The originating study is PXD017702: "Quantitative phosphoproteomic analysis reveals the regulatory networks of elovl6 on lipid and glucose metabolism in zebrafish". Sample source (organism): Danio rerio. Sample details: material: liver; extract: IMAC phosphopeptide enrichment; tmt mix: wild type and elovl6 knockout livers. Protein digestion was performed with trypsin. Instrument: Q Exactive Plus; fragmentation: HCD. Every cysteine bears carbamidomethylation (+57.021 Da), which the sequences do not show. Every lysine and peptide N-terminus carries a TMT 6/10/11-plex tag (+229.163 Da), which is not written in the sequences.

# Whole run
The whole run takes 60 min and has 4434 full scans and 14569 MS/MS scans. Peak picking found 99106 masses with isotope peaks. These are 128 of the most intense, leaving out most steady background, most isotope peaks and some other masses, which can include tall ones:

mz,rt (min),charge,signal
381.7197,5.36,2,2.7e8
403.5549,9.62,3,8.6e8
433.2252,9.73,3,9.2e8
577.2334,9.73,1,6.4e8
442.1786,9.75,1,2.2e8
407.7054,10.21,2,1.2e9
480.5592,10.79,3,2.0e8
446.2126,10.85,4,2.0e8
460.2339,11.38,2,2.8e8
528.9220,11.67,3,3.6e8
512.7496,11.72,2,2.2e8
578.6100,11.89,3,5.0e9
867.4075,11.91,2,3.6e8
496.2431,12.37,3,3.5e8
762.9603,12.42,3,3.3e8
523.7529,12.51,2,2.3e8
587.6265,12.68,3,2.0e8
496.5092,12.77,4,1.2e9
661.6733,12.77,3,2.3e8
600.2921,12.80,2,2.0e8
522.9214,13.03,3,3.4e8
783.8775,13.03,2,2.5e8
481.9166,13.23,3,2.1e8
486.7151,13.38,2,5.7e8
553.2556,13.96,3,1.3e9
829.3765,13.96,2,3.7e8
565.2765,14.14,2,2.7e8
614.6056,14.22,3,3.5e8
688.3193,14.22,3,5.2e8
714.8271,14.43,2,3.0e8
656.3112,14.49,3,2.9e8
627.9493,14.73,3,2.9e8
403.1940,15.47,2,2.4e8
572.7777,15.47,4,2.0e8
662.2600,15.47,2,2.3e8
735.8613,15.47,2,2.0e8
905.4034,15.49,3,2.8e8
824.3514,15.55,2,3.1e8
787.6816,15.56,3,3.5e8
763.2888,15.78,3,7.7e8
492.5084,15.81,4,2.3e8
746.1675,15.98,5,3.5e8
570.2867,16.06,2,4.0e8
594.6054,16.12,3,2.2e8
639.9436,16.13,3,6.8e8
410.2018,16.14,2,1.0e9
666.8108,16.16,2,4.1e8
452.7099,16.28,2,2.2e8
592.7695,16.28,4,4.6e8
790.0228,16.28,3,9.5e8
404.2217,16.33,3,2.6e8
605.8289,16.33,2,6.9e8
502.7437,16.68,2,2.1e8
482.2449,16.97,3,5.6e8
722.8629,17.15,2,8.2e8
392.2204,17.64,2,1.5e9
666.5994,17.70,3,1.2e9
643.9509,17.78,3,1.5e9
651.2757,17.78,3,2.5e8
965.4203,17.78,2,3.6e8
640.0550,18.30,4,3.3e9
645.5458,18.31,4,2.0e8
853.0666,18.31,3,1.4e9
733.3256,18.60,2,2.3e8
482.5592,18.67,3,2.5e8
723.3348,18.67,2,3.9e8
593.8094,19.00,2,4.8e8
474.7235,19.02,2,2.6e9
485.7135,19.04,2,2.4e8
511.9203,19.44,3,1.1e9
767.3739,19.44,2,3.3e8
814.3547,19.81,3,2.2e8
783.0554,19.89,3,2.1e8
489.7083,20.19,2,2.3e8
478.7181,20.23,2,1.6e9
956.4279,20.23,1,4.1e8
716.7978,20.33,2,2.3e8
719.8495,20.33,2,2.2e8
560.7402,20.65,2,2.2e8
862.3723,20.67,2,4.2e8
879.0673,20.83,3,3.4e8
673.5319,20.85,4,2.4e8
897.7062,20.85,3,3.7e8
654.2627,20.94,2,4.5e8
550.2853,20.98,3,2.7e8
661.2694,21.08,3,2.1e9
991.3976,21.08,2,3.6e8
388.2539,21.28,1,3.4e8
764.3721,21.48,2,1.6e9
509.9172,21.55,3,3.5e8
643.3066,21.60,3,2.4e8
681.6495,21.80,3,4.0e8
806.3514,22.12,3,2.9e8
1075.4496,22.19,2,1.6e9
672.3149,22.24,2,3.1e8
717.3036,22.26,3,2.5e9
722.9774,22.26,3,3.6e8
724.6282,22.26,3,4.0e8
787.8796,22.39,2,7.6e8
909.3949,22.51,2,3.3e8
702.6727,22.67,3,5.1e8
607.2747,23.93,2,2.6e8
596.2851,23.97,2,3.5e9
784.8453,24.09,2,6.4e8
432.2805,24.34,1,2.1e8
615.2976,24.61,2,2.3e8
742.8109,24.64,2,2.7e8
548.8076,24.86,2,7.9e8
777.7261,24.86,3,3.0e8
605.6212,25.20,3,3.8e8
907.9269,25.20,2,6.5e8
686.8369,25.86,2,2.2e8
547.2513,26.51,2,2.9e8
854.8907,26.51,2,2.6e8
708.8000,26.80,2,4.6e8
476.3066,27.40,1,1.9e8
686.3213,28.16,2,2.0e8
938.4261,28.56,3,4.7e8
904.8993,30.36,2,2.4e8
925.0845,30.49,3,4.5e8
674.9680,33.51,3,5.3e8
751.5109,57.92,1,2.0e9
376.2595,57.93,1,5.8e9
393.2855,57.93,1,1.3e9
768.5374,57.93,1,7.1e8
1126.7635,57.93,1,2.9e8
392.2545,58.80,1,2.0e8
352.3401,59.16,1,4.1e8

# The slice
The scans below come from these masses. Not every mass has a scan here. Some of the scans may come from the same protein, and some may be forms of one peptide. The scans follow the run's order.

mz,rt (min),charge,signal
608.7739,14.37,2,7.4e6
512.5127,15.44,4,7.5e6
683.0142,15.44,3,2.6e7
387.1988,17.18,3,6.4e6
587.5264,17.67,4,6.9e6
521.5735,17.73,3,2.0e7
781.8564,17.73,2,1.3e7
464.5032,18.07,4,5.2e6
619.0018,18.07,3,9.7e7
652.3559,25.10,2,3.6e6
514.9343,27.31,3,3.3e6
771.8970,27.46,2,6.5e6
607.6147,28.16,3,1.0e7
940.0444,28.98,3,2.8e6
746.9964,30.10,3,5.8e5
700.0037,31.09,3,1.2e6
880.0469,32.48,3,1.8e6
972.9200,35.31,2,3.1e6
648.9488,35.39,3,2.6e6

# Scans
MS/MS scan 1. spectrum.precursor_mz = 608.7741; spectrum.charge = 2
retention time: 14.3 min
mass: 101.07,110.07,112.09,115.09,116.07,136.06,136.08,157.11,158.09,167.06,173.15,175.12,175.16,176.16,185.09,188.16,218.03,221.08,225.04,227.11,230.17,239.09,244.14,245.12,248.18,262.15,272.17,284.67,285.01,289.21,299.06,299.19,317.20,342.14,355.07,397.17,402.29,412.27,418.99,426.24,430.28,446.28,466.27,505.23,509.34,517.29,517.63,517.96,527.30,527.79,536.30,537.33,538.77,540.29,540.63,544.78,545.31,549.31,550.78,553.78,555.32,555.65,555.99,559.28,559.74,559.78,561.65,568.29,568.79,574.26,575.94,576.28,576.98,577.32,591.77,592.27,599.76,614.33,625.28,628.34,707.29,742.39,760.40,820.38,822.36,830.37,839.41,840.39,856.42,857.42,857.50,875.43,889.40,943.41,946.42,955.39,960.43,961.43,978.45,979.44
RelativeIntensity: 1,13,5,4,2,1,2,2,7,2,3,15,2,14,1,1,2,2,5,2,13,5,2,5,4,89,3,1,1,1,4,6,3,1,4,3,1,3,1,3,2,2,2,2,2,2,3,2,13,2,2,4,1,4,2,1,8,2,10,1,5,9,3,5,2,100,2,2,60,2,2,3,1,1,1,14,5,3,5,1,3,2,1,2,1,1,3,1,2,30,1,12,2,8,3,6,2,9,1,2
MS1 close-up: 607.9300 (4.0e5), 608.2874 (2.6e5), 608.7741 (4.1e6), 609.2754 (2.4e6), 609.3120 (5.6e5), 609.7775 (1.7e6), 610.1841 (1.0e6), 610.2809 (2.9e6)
Candidates, best first:
1. S[Phospho]IDSQDSR | 99%
Protein: Intersectin-1 (itsn1, A0A8M2BIP7)
Annotated peaks: 101.07 (imm. Q) | 112.09 (imm. R-NH3) | 157.11 (y1-H2O) | 158.09 (y1-NH3) | 175.12 (y1) | 230.17 (intact tag) | 244.14 (y2-H2O) | 245.12 (y2-NH3) | 262.15 (y2) | 397.17 (b1) | 412.27 (b2-H3PO4) | 505.23 (y4) | 527.30 (b3-H3PO4) | 559.78 (precursor-H3PO4^2+) | 574.26 (y5-H2O) | 592.27 (y5) | 599.76 (precursor-H2O^2+) | 614.33 (b4-H3PO4) | 625.28 (b3) | 707.29 (y6) | 742.39 (b5-H3PO4) | 820.38 (y7) | 857.42 (b6-H3PO4) | 955.39 (b6)

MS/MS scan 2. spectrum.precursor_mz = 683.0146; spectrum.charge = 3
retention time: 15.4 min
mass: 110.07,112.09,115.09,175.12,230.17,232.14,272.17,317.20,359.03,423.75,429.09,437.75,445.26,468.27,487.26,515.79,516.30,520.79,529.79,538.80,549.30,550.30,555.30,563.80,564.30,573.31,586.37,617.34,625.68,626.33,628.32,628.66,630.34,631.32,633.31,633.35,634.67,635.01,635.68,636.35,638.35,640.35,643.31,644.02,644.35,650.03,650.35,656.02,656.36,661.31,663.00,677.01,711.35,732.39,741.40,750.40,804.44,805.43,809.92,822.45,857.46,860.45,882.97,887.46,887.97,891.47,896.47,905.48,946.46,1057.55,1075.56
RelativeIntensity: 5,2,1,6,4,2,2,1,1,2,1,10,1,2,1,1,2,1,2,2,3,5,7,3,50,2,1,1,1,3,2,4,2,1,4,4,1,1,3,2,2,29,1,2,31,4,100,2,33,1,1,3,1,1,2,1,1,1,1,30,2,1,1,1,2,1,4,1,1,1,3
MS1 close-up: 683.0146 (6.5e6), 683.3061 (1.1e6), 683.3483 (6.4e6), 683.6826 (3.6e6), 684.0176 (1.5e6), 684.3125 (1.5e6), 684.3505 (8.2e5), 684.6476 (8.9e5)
Candidates, best first:
1. SQATTRPSS[Phospho]PVASHVGR | 98%
Protein: Ubiquitin carboxyl-terminal hydrolase BAP1 (bap1, A1L2G3)
Annotated peaks: 110.07 (imm. H) | 112.09 (imm. R-NH3) | 175.12 (y1) | 230.17 (intact tag) | 232.14 (y2) | 317.20 (b1) | 437.75 (b6^2+) | 445.26 (b2) | 468.27 (y4) | 516.30 (b3) | 520.79 (b8-H2O^2+) | 529.79 (b8^2+) | 555.30 (y5) | 564.30 (b9-H3PO4^2+) | 617.34 (b4) | 626.33 (y6) | 650.35 (precursor-H3PO4^3+) | 677.01 (precursor-H2O^3+) | 711.35 (b11^2+) | 741.40 (b13-H3PO4^2+) | 804.44 (y8-H2O) | 805.43 (y8-NH3) | 809.92 (b14-H3PO4^2+) | 822.45 (y8) | 857.46 (b6-NH3) | 887.97 (b16-H3PO4^2+) | 891.47 (y9-H3PO4) | 1075.56 (y11-H3PO4)

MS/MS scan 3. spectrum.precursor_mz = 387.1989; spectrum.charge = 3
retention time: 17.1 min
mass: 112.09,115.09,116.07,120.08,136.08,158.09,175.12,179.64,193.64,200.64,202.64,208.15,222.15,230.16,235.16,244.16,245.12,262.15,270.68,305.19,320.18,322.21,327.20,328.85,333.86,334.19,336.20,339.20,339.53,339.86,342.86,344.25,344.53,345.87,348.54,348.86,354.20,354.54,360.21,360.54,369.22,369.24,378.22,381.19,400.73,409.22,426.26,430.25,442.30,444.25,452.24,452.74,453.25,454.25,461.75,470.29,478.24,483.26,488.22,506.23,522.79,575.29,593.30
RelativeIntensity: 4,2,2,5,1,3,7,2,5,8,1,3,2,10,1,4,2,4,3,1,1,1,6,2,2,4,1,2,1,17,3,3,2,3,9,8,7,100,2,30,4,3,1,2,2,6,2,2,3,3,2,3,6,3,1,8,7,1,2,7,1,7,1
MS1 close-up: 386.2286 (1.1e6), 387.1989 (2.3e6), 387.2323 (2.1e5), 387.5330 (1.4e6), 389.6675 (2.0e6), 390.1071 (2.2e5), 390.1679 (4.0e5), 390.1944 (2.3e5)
Candidates, best first:
1. RTPS[Phospho]FSR | 75%
2. RT[Phospho]PSFSR | 20%
These differ only in where the modification sits.
Protein: Insulin receptor substrate 2-B (irs4b, A0A8M3B1G1)
Annotated peaks, taking the likeliest candidate: 112.09 (imm. R-NH3) | 120.08 (imm. F) | 158.09 (y1-NH3) | 175.12 (y1) | 193.64 (b1^2+) | 235.16 (b2-H2O^2+) | 244.16 (b2^2+) | 245.12 (y2-NH3) | 262.15 (y2) | 327.20 (b4-H3PO4^2+) | 354.54 (precursor-H3PO4^3+) | 381.19 (precursor-H2O^3+) | 400.73 (b5-H3PO4^2+) | 409.22 (y3) | 444.25 (b6-H3PO4^2+) | 470.29 (b2-NH3) | 478.24 (y4-H3PO4) | 575.29 (y5-H3PO4)

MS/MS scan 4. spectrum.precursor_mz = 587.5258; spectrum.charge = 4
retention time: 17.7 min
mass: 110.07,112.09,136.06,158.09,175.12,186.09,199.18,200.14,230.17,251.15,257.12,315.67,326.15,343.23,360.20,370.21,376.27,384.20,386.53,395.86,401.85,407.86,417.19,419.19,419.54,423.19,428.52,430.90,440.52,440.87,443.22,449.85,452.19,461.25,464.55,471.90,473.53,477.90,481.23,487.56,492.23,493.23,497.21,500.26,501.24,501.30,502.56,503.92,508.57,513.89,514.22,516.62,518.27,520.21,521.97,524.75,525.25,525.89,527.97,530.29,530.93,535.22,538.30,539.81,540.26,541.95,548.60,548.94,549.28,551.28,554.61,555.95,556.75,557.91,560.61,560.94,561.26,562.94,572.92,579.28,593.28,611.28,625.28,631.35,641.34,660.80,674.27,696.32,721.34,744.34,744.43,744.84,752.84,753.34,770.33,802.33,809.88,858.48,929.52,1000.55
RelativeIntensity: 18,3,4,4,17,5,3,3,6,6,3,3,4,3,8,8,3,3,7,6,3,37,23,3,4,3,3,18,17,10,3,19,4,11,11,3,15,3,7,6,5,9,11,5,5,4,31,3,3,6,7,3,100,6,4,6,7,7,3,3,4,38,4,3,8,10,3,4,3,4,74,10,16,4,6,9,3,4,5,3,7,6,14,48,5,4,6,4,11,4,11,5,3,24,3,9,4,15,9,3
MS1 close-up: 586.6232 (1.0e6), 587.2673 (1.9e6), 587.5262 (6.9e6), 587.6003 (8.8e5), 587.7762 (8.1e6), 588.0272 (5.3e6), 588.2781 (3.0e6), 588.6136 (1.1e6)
Candidates, best first:
1. RDEHM[Oxidation]S[Phospho]EHAANLLGTGQR | 99%
Protein: Ectonucleotide pyrophosphatase/phosphodiesterase 1 (enpp1, B0JZL7)
Annotated peaks: 110.07 (imm. H) | 112.09 (imm. R-NH3) | 158.09 (y1-NH3) | 175.12 (y1) | 186.09 (int(AN)) | 230.17 (intact tag) | 251.15 (b2^2+) | 257.12 (int(AAN)) | 315.67 (b3^2+) | 360.20 (y3) | 370.21 (int(AANL)) | 384.20 (b4^2+) | 449.85 (b8^3+) | 461.25 (y4) | 473.53 (b9^3+) | 492.23 (b6-H3PO4^2+) | 497.21 (b10^3+) | 500.26 (y5-H2O) | 501.24 (y5-NH3) | 501.30 (b2) | 518.27 (y5) | 535.22 (b11^3+) | 556.75 (b7-H3PO4^2+) | 572.92 (b12^3+) | 625.28 (b8-H3PO4^2+) | 631.35 (y6) | 660.80 (b9-H3PO4^2+) | 674.27 (b8^2+) | 696.32 (b10-H3PO4^2+) | 744.43 (y7) | 753.34 (b11-H3PO4^2+) | 802.33 (b11^2+) | 809.88 (b12-H3PO4^2+) | 858.48 (y8) | 929.52 (y9) | 1000.55 (y10)

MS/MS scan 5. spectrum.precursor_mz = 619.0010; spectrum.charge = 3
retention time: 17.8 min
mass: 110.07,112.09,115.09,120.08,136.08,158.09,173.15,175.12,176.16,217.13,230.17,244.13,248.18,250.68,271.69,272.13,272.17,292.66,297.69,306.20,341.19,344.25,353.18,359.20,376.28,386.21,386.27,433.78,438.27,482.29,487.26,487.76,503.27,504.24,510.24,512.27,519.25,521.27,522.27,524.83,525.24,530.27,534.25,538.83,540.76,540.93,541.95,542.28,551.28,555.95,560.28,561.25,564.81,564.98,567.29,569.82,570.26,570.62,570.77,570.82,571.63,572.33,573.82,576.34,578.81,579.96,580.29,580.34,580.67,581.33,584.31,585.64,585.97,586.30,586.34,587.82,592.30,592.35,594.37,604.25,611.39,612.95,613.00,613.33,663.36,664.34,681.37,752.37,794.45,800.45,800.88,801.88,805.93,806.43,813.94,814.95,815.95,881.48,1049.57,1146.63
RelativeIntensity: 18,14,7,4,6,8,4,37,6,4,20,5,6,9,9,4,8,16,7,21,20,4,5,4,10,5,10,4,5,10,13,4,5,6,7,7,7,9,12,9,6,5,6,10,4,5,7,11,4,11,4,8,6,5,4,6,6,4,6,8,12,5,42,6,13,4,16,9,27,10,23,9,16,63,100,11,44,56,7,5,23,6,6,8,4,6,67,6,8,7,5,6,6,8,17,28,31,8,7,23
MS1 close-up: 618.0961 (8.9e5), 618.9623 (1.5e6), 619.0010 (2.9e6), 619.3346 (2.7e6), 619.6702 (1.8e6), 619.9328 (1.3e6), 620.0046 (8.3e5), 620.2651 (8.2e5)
Candidates, best first:
1. RRS[Phospho]PPASLPPPAGSR | 99%
Protein: Histone H3-like centromeric protein A (cenpa, Q803H4)
Annotated peaks: 112.09 (imm. R-NH3) | 158.09 (y1-NH3) | 175.12 (y1) | 230.17 (intact tag) | 244.13 (y5^2+) | 271.69 (b2^2+) | 292.66 (y6^2+) | 306.20 (b3-H3PO4^2+) | 341.19 (y7^2+) | 353.18 (int(PPAS)) | 386.27 (b1) | 482.29 (b7-H3PO4^2+) | 487.26 (y5) | 487.76 (b6^2+) | 522.27 (b7-H2O^2+) | 538.83 (b8-H3PO4^2+) | 564.81 (y12-H2O^2+) | 567.29 (y6-NH3) | 573.82 (y12^2+) | 578.81 (b8-H2O^2+) | 584.31 (y6) | 586.34 (precursor-H3PO4^3+) | 587.82 (b8^2+) | 611.39 (b3-H3PO4) | 613.00 (precursor-H2O^3+) | 613.33 (precursor-NH3^3+) | 663.36 (y7-H2O) | 664.34 (y7-NH3) | 681.37 (y7) | 794.45 (y8) | 881.48 (y9) | 1049.57 (y11) | 1146.63 (y12)

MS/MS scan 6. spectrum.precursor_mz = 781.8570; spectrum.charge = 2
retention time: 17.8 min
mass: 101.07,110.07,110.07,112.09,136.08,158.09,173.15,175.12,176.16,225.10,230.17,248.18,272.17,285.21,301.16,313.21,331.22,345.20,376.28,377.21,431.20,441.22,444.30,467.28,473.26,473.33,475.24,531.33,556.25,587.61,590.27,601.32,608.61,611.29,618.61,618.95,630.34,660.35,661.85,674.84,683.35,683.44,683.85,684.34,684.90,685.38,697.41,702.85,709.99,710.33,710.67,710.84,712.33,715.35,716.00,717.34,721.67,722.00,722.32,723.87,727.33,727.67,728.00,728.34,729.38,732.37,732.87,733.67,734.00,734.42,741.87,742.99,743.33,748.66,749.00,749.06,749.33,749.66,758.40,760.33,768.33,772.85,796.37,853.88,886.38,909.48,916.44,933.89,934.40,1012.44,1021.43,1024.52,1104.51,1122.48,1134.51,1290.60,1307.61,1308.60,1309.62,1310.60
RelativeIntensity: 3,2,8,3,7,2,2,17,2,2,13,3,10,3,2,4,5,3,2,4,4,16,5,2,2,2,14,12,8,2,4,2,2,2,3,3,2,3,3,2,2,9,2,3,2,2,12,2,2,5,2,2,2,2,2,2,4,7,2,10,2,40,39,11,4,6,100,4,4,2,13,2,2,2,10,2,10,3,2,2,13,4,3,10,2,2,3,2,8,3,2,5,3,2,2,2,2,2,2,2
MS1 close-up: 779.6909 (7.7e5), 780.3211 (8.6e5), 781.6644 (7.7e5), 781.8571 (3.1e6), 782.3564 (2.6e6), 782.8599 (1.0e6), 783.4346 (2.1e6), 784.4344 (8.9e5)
Candidates, best first:
1. TLSPS[Phospho]PDDHER | 99%
Protein: Par-3 family cell polarity regulator alpha, b isoform 1 (pard3ab, A0AB13A9K4)
Annotated peaks: 110.07 (imm. H) | 112.09 (imm. R-NH3) | 158.09 (y1-NH3) | 175.12 (y1) | 230.17 (intact tag) | 331.22 (b1) | 441.22 (y3) | 444.30 (b2) | 531.33 (b3) | 556.25 (y4) | 697.41 (b5-H3PO4) | 732.87 (precursor-H3PO4^2+) | 768.33 (y6) | 772.85 (precursor-H2O^2+) | 909.48 (b7-H3PO4) | 934.40 (y8-H3PO4) | 1021.43 (y9-H3PO4) | 1024.52 (b8-H3PO4) | 1122.48 (b8) | 1134.51 (y10-H3PO4)

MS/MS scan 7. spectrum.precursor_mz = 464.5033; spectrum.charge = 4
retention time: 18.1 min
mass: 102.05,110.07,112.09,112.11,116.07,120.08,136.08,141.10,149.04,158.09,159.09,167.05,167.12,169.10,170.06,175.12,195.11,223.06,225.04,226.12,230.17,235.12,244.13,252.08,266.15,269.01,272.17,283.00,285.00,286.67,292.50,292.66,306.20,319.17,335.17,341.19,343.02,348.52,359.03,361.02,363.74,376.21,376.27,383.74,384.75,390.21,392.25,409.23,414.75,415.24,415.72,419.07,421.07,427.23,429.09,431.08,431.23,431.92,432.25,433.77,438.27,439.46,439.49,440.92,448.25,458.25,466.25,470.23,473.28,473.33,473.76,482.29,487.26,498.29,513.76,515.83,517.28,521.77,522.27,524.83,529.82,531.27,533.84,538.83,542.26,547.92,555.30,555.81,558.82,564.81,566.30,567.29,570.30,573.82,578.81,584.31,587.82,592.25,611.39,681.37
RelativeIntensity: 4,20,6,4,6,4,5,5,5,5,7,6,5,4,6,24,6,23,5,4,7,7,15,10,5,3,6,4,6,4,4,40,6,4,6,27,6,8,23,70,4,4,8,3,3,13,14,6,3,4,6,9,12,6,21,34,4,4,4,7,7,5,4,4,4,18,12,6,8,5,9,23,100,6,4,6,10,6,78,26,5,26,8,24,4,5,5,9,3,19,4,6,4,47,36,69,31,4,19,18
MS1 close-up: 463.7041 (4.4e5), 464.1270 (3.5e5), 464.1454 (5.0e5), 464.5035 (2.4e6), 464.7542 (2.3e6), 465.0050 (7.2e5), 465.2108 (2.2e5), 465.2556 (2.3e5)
The same neutral mass as scan 5, in a different charge state and at about the same time. Shared peaks include scan 5's y1, y5, y5^2+, y6, y6^2+, y7, y7^2+ and y12^2+.
Candidates, best first:
1. RRS[Phospho]PPASLPPPAGSR | 98%
Protein: Histone H3-like centromeric protein A (cenpa, Q803H4)
Annotated peaks: 112.09 (imm. R-NH3) | 141.10 (int(PA-CO)) | 158.09 (y1-NH3) | 167.12 (int(PP-CO)) | 169.10 (int(PA)) | 175.12 (y1) | 195.11 (int(PP)) | 226.12 (int(PAG)) | 230.17 (intact tag) | 244.13 (y5^2+) | 266.15 (int(PPA)) | 292.66 (y6^2+) | 306.20 (b3-H3PO4^2+) | 319.17 (y3) | 341.19 (y7^2+) | 390.21 (y4) | 470.23 (y5-NH3) | 482.29 (b7-H3PO4^2+) | 487.26 (y5) | 522.27 (b7-H2O^2+) | 531.27 (b7^2+) | 538.83 (b8-H3PO4^2+) | 564.81 (y12-H2O^2+) | 566.30 (y6-H2O) | 567.29 (y6-NH3) | 573.82 (y12^2+) | 578.81 (b8-H2O^2+) | 584.31 (y6) | 587.82 (b8^2+) | 611.39 (b3-H3PO4) | 681.37 (y7)

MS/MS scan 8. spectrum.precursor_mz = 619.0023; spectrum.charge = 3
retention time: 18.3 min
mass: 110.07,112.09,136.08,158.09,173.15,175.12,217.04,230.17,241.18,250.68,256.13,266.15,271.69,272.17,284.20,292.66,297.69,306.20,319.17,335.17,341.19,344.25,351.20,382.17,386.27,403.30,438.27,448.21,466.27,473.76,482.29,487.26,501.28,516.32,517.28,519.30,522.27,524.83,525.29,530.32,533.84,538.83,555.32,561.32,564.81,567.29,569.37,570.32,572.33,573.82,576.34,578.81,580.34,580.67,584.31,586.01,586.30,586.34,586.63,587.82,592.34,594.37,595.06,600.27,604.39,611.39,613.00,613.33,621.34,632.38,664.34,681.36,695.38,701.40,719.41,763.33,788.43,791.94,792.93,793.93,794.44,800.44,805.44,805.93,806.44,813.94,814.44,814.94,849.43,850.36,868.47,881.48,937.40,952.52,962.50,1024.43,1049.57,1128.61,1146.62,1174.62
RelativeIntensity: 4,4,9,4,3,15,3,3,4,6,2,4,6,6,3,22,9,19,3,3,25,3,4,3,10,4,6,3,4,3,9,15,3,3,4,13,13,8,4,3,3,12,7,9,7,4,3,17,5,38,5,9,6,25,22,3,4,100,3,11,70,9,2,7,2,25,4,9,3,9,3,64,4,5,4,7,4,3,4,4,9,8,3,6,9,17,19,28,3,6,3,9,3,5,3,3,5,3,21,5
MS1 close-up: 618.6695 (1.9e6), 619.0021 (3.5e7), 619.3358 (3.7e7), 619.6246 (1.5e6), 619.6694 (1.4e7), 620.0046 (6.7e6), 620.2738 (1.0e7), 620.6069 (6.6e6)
Same neutral mass as scan 7, in a different charge state and at about the same time. Shared peaks include that scan's y1, y3, y5, y6, y6^2+, y7, y7^2+ and y12^2+.
Candidates, best first:
1. RRS[Phospho]PPASLPPPAGSR | 99%
Protein: Histone H3-like centromeric protein A (cenpa, Q803H4)
Annotated peaks: 112.09 (imm. R-NH3) | 158.09 (y1-NH3) | 175.12 (y1) | 230.17 (intact tag) | 256.13 (int(PAS)) | 266.15 (int(PPA)) | 271.69 (b2^2+) | 292.66 (y6^2+) | 306.20 (b3-H3PO4^2+) | 319.17 (y3) | 341.19 (y7^2+) | 386.27 (b1) | 466.27 (int(PPASL)) | 482.29 (b7-H3PO4^2+) | 487.26 (y5) | 522.27 (b7-H2O^2+) | 525.29 (y11^2+) | 538.83 (b8-H3PO4^2+) | 564.81 (y12-H2O^2+) | 567.29 (y6-NH3) | 573.82 (y12^2+) | 578.81 (b8-H2O^2+) | 584.31 (y6) | 586.34 (precursor-H3PO4^3+) | 587.82 (b8^2+) | 611.39 (b3-H3PO4) | 613.00 (precursor-H2O^3+) | 613.33 (precursor-NH3^3+) | 664.34 (y7-NH3) | 681.36 (y7) | 794.44 (y8) | 881.48 (y9) | 952.52 (y10) | 1049.57 (y11) | 1128.61 (y12-H2O) | 1146.62 (y12) | 1174.62 (b8)

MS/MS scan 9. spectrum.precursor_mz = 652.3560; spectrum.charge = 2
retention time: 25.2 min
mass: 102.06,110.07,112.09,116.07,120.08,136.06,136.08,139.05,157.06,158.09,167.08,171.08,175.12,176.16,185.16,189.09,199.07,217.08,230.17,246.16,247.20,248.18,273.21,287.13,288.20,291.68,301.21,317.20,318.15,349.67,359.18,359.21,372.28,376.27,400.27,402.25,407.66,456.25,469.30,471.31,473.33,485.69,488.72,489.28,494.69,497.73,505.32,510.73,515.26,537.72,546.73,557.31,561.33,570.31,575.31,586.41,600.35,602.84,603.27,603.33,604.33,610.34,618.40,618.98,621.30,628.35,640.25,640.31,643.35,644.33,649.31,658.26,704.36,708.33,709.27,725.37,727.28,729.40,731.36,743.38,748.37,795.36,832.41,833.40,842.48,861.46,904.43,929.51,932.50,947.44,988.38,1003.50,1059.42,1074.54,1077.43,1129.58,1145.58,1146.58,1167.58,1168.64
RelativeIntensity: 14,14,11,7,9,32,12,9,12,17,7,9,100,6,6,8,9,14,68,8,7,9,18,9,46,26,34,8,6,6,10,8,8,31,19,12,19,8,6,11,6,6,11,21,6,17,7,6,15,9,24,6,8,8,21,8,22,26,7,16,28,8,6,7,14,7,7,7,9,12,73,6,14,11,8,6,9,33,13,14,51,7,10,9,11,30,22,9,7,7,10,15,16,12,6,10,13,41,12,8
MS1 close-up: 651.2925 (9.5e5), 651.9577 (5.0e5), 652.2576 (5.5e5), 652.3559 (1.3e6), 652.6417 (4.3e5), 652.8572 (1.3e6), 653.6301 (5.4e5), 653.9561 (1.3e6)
Candidates, best first:
1. AVAEELSAER | 99%
Protein: Betaine--homocysteine S-methyltransferase 1 (bhmt, Q32LQ4)
Annotated peaks: 102.06 (imm. E) | 112.09 (imm. R-NH3) | 158.09 (y1-NH3) | 175.12 (y1) | 230.17 (intact tag) | 273.21 (a1) | 287.13 (y2-NH3) | 301.21 (b1) | 372.28 (a2) | 400.27 (b2) | 471.31 (b3) | 557.31 (y5-H2O) | 575.31 (y5) | 600.35 (b4) | 643.35 (precursor-H2O^2+) | 704.36 (y6) | 729.40 (b5) | 833.40 (y7) | 842.48 (b6) | 904.43 (y8) | 929.51 (b7) | 1003.50 (y9) | 1129.58 (b9)

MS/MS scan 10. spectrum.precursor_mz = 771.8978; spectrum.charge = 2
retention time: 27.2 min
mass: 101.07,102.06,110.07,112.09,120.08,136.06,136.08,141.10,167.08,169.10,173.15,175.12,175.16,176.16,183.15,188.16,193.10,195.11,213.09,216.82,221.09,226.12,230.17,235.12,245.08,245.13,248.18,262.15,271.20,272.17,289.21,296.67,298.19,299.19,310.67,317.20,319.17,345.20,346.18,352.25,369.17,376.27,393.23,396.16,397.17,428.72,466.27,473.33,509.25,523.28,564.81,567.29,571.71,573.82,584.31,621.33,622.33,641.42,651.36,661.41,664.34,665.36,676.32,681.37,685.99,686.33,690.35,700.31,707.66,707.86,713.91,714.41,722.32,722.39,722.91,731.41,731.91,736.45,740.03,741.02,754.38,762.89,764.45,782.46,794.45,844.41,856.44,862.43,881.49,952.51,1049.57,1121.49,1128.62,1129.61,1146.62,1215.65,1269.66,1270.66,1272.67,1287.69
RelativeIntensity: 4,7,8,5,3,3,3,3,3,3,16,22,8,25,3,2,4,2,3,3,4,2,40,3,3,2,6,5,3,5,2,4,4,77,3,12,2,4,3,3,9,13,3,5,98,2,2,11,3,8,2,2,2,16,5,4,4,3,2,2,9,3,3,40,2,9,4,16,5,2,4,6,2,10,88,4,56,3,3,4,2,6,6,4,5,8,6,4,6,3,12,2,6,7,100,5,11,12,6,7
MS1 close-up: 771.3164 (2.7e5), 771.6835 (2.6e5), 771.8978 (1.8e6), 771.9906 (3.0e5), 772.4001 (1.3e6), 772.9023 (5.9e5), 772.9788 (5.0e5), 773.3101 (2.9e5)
Compared with scan 5, the neutral mass is about 312.20 Da lighter. Recurring here: that scan's y1, y6, y7, y8, y9, y11, y12 and y12^2+.
Candidates, best first:
1. S[Phospho]PPASLPPPAGSR | 99%
Protein: Histone H3-like centromeric protein A (cenpa, Q803H4)
Annotated peaks: 112.09 (imm. R-NH3) | 141.10 (int(PA-CO)) | 169.10 (int(PA)) | 175.12 (y1) | 195.11 (int(PP)) | 226.12 (int(PAG)) | 230.17 (intact tag) | 245.13 (y2-NH3) | 262.15 (y2) | 319.17 (y3) | 369.17 (a1) | 397.17 (b1) | 564.81 (y12-H2O^2+) | 567.29 (y6-NH3) | 573.82 (y12^2+) | 584.31 (y6) | 651.36 (b5-H3PO4) | 664.34 (y7-NH3) | 681.37 (y7) | 722.91 (precursor-H3PO4^2+) | 762.89 (precursor-H2O^2+) | 764.45 (b6-H3PO4) | 794.45 (y8) | 844.41 (b6-H2O) | 862.43 (b6) | 881.49 (y9) | 952.51 (y10) | 1049.57 (y11) | 1128.62 (y12-H2O) | 1129.61 (y12-H2O iso1) | 1146.62 (y12)

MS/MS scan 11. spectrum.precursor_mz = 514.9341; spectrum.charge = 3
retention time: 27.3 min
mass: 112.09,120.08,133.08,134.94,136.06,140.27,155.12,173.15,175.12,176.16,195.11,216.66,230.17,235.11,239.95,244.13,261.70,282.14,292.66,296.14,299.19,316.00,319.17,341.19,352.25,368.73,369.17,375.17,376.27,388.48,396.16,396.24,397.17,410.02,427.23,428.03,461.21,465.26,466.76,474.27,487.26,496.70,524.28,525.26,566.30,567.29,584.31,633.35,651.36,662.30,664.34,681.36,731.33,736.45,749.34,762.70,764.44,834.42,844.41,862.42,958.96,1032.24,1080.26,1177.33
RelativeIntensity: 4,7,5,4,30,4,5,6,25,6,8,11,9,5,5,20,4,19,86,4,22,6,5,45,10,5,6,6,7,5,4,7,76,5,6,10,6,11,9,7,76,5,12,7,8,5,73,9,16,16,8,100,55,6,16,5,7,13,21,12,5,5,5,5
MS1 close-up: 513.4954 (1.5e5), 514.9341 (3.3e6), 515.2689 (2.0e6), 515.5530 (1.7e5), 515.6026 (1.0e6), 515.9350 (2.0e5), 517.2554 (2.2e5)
The same neutral mass as scan 10, at another charge and at about the same time. Recurring here: scan 10's b1, b6, y1, y3, y6 and y7.
Candidates, best first:
1. S[Phospho]PPASLPPPAGSR | 99%
Protein: Histone H3-like centromeric protein A (cenpa, Q803H4)
Annotated peaks: 112.09 (imm. R-NH3) | 175.12 (y1) | 195.11 (int(PP)) | 230.17 (intact tag) | 244.13 (y5^2+) | 292.66 (y6^2+) | 319.17 (y3) | 341.19 (y7^2+) | 369.17 (a1) | 396.24 (b2-H3PO4) | 397.17 (b1) | 487.26 (y5) | 566.30 (y6-H2O) | 567.29 (y6-NH3) | 584.31 (y6) | 651.36 (b5-H3PO4) | 662.30 (b4) | 664.34 (y7-NH3) | 681.36 (y7) | 731.33 (b5-H2O) | 749.34 (b5) | 764.44 (b6-H3PO4) | 834.42 (a6) | 844.41 (b6-H2O) | 862.42 (b6)

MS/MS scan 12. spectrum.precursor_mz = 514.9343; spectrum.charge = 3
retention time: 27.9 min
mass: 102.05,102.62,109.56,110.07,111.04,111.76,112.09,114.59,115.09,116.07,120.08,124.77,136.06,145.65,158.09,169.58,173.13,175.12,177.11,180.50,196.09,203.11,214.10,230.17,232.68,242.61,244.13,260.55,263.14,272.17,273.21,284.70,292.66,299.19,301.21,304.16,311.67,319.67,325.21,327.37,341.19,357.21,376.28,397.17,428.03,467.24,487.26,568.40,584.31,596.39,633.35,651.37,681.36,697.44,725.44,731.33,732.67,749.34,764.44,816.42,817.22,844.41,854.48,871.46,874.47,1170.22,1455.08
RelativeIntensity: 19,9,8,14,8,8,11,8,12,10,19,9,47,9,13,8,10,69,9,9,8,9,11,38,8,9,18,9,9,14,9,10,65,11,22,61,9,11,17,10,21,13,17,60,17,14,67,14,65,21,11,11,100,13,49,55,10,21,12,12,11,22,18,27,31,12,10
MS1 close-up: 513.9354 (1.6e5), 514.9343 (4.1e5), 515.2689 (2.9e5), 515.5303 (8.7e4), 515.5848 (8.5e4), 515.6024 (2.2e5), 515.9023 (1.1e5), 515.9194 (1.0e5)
The same neutral mass as scan 10, at another charge. Shared peaks include scan 10's b1, y1, y6 and y7.
Candidates, best first:
1. S[Phospho]PPASLPPPAGSR | 99%
Protein: Histone H3-like centromeric protein A (cenpa, Q803H4)
Annotated peaks: 112.09 (imm. R-NH3) | 158.09 (y1-NH3) | 175.12 (y1) | 230.17 (intact tag) | 244.13 (y5^2+) | 292.66 (y6^2+) | 341.19 (y7^2+) | 397.17 (b1) | 487.26 (y5) | 584.31 (y6) | 651.37 (b5-H3PO4) | 681.36 (y7) | 731.33 (b5-H2O) | 749.34 (b5) | 764.44 (b6-H3PO4) | 844.41 (b6-H2O)

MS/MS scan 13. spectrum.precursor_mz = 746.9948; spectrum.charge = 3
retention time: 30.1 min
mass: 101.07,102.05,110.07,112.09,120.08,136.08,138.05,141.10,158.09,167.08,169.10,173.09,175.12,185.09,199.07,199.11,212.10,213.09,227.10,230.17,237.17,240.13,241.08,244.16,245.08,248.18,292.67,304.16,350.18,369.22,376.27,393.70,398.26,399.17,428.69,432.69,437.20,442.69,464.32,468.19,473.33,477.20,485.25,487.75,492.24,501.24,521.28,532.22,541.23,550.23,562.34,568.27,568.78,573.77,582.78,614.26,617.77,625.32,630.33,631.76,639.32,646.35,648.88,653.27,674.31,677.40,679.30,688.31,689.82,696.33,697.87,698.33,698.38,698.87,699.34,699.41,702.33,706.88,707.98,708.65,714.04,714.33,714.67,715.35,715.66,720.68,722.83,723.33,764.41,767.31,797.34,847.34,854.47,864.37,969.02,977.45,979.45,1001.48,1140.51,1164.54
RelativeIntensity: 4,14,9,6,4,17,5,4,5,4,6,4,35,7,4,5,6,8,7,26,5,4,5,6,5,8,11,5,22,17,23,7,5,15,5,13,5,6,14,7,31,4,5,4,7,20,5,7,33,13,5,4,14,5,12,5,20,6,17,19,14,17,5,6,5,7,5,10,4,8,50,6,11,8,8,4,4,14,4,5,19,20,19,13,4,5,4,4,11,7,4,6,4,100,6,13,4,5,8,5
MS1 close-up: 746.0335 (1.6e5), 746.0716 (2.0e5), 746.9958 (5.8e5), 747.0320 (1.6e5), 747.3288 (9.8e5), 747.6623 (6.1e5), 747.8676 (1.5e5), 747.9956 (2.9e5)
Candidates, best first:
1. RES[Phospho]DSSQYLPNSEMMR | 99%
Protein: Phosphatase and actin regulator 4B (phactr4b, Q6PEI3)
Annotated peaks: 101.07 (imm. Q) | 102.05 (imm. E) | 112.09 (imm. R-NH3) | 136.08 (imm. Y) | 158.09 (y1-NH3) | 175.12 (y1) | 212.10 (int(PN)) | 230.17 (intact tag) | 292.67 (b3-H3PO4^2+) | 350.18 (b4-H3PO4^2+) | 393.70 (b5-H3PO4^2+) | 399.17 (b4^2+) | 432.69 (y7^2+) | 437.20 (y3) | 442.69 (b5^2+) | 477.20 (b6-H2O^2+) | 501.24 (b7-H3PO4^2+) | 541.23 (b7-H2O^2+) | 550.23 (b7^2+) | 582.78 (b8-H3PO4^2+) | 631.76 (b8^2+) | 639.32 (b9-H3PO4^2+) | 653.27 (y5) | 679.30 (b9-H2O^2+) | 688.31 (b9^2+) | 714.33 (precursor-H3PO4^3+) | 767.31 (y6) | 797.34 (b4) | 847.34 (y7-NH3) | 864.37 (y7) | 977.45 (y8) | 1001.48 (b7-H3PO4) | 1140.51 (y9) | 1164.54 (b8-H3PO4)

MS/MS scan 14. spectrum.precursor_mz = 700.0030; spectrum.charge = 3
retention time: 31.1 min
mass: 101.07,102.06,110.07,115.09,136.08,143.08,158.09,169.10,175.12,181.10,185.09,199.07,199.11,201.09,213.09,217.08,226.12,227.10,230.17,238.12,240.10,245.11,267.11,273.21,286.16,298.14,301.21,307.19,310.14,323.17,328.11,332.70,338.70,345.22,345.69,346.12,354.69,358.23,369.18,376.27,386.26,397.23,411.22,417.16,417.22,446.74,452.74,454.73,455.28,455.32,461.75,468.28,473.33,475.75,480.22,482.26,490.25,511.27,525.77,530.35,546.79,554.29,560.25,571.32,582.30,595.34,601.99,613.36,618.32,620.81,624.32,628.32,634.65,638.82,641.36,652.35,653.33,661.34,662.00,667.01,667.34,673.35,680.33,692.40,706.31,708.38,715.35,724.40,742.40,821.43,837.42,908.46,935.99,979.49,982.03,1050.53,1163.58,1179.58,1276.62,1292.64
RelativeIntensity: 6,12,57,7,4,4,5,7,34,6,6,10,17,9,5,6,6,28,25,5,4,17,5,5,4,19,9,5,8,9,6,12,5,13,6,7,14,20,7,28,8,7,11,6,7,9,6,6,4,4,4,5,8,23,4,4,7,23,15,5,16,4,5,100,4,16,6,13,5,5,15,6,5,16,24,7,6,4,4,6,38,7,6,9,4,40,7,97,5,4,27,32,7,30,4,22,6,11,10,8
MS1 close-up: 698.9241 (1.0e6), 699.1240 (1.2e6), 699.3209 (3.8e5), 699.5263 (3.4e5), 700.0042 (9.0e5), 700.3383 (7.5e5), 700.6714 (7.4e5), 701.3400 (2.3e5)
Candidates, best first:
1. AGPWT[Phospho]PEAAAEHPEAVR | 99%
Protein: Betaine--homocysteine S-methyltransferase 1 (bhmt, Q32LQ4)
Annotated peaks: 102.06 (imm. E) | 110.07 (imm. H) | 115.09 (int(AA-CO)) | 143.08 (int(AA)) | 158.09 (y1-NH3) | 175.12 (y1) | 199.11 (int(PE-CO)) | 201.09 (int(EA)) | 227.10 (int(PE)) | 230.17 (intact tag) | 267.11 (int(EH)) | 273.21 (a1) | 286.16 (y5^2+) | 298.14 (int(PEA)) | 301.21 (b1) | 345.22 (y3) | 345.69 (y6-H2O^2+) | 354.69 (y6^2+) | 358.23 (b2) | 369.18 (int(PEAA)) | 454.73 (y8^2+) | 455.28 (b3) | 490.25 (y9^2+) | 525.77 (y10^2+) | 554.29 (y5-NH3) | 571.32 (y5) | 613.36 (a4) | 638.82 (y12^2+) | 641.36 (b4) | 667.34 (precursor-H3PO4^3+) | 680.33 (y13-H3PO4^2+) | 708.38 (y6) | 715.35 (b12-H3PO4^2+) | 724.40 (b5-H3PO4) | 837.42 (y7) | 908.46 (y8) | 979.49 (y9) | 1050.53 (y10) | 1179.58 (y11) | 1276.62 (y12) | 1292.64 (b11-H3PO4)

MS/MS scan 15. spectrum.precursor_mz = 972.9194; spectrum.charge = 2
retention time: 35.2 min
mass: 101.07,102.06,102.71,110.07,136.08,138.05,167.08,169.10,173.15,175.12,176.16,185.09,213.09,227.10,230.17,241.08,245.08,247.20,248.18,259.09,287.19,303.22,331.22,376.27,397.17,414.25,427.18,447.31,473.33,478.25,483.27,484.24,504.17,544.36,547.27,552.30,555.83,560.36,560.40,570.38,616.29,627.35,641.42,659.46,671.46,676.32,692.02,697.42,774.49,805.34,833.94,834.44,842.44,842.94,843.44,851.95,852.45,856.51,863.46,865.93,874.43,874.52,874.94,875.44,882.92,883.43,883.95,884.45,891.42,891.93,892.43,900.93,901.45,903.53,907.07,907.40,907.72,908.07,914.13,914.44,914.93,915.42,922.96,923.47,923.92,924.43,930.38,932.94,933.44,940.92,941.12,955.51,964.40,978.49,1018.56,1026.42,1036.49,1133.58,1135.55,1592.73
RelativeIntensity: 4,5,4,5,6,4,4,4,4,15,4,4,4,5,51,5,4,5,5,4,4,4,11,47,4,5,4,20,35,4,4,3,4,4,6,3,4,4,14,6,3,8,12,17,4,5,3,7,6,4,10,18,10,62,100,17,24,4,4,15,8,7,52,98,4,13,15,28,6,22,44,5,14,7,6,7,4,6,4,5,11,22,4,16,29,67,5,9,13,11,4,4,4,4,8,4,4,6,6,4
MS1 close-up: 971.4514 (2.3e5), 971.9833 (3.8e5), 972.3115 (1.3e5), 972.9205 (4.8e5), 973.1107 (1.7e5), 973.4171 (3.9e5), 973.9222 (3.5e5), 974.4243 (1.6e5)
Candidates, best first:
1. TM[Oxidation]S[Phospho]S[Phospho]DDEDVLAK | 90%
Protein: Integrator complex subunit 10 (ints10, A0A8M9PZ30)
Annotated peaks: 102.06 (imm. E) | 230.17 (intact tag) | 303.22 (a1) | 331.22 (b1) | 376.27 (y1) | 414.25 (b2-CH4SO) | 447.31 (y2) | 478.25 (b2) | 547.27 (b3-H3PO4) | 560.40 (y3) | 659.46 (y4) | 774.49 (y5) | 903.53 (y6) | 923.92 (precursor-H3PO4^2+) | 940.92 (precursor-CH4SO^2+) | 964.40 (precursor-NH3^2+) | 1018.56 (y7) | 1133.58 (y8)

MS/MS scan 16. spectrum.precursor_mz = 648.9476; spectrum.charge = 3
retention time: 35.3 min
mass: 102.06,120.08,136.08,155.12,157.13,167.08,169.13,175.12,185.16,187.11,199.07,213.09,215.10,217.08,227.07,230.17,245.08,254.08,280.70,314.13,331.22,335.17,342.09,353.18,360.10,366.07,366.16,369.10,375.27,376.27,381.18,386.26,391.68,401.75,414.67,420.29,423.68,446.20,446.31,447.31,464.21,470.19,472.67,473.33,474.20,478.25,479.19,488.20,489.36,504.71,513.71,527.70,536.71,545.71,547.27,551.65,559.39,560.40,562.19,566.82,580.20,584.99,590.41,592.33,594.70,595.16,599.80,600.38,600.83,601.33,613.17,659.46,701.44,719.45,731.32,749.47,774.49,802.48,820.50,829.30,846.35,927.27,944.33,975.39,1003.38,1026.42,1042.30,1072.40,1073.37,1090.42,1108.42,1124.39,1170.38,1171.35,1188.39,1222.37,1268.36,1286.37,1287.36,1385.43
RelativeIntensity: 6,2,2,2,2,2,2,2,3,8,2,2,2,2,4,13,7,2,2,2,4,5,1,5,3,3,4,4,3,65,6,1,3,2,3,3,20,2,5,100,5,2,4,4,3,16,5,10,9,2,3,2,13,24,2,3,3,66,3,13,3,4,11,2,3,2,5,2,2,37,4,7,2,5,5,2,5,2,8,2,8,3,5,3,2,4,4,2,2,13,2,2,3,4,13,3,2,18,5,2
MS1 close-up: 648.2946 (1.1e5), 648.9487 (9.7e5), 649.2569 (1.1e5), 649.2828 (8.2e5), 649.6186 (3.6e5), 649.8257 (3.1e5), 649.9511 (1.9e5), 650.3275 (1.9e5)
The same neutral mass as scan 15, in a different charge state and at about the same time. The peaks in common include scan 15's b1, b2, y1, y2, y3, y4 and y5.
Candidates, best first:
1. TM[Oxidation]S[Phospho]S[Phospho]DDEDVLAK | 99%
Protein: Integrator complex subunit 10 (ints10, A0A8M9PZ30)
Annotated peaks: 102.06 (imm. E) | 187.11 (int(DV-CO)) | 215.10 (int(DV)) | 217.08 (int(DE-CO)) | 227.07 (int(DE-H2O)) | 230.17 (intact tag) | 245.08 (int(DE)) | 280.70 (y3^2+) | 331.22 (b1) | 342.09 (int(DDE-H2O)) | 360.10 (int(DDE)) | 376.27 (y1) | 447.31 (y2) | 478.25 (b2) | 547.27 (b3-H3PO4) | 560.40 (y3) | 659.46 (y4) | 774.49 (y5) | 829.30 (b5-H3PO4) | 927.27 (b5) | 944.33 (b6-H3PO4) | 1042.30 (b6) | 1073.37 (b7-H3PO4) | 1188.39 (b8-H3PO4) | 1222.37 (b8-CH4SO) | 1268.36 (b8-H2O) | 1286.37 (b8) | 1385.43 (b9)

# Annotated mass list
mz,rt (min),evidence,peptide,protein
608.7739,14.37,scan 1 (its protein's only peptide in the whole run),S[Phospho]IDSQDSR,itsn1 (rests on one peptide)
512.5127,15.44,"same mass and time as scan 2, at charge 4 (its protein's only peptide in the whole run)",SQATTRPSS[Phospho]PVASHVGR,bap1 (rests on one peptide)
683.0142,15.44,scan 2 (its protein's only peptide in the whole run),SQATTRPSS[Phospho]PVASHVGR,bap1 (rests on one peptide)
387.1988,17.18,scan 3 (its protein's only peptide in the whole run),RTPS[Phospho]FSR (site uncertain),irs4b (rests on one peptide)
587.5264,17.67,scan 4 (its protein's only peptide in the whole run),RDEHM[Oxidation]S[Phospho]EHAANLLGTGQR,enpp1 (rests on one peptide)
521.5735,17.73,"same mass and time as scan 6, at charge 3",TLSPS[Phospho]PDDHER,pard3ab
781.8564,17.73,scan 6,TLSPS[Phospho]PDDHER,pard3ab
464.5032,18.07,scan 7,RRS[Phospho]PPASLPPPAGSR,cenpa
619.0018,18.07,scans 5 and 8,RRS[Phospho]PPASLPPPAGSR,cenpa
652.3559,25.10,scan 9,AVAEELSAER,bhmt
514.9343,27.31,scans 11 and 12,S[Phospho]PPASLPPPAGSR,cenpa
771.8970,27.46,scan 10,S[Phospho]PPASLPPPAGSR,cenpa
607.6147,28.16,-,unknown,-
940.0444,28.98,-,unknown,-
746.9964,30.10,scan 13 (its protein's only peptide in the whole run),RES[Phospho]DSSQYLPNSEMMR,phactr4b (rests on one peptide)
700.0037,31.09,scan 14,AGPWT[Phospho]PEAAAEHPEAVR,bhmt
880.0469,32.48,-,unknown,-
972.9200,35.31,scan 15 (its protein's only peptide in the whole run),TM[Oxidation]S[Phospho]S[Phospho]DDEDVLAK,ints10 (rests on one peptide)
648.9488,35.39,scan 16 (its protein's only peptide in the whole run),TM[Oxidation]S[Phospho]S[Phospho]DDEDVLAK,ints10 (rests on one peptide)

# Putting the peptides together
- Scans 5, 7, 8, 10, 11 and 12: 2 peptides of Histone H3-like centromeric protein A (cenpa, Q803H4). These scans cover residues 17-31 of its 145 residues.
- Scans 9 and 14: 2 peptides of Betaine--homocysteine S-methyltransferase 1 (bhmt, Q32LQ4). These scans cover residues 38-54 and 304-313 of its 400 residues.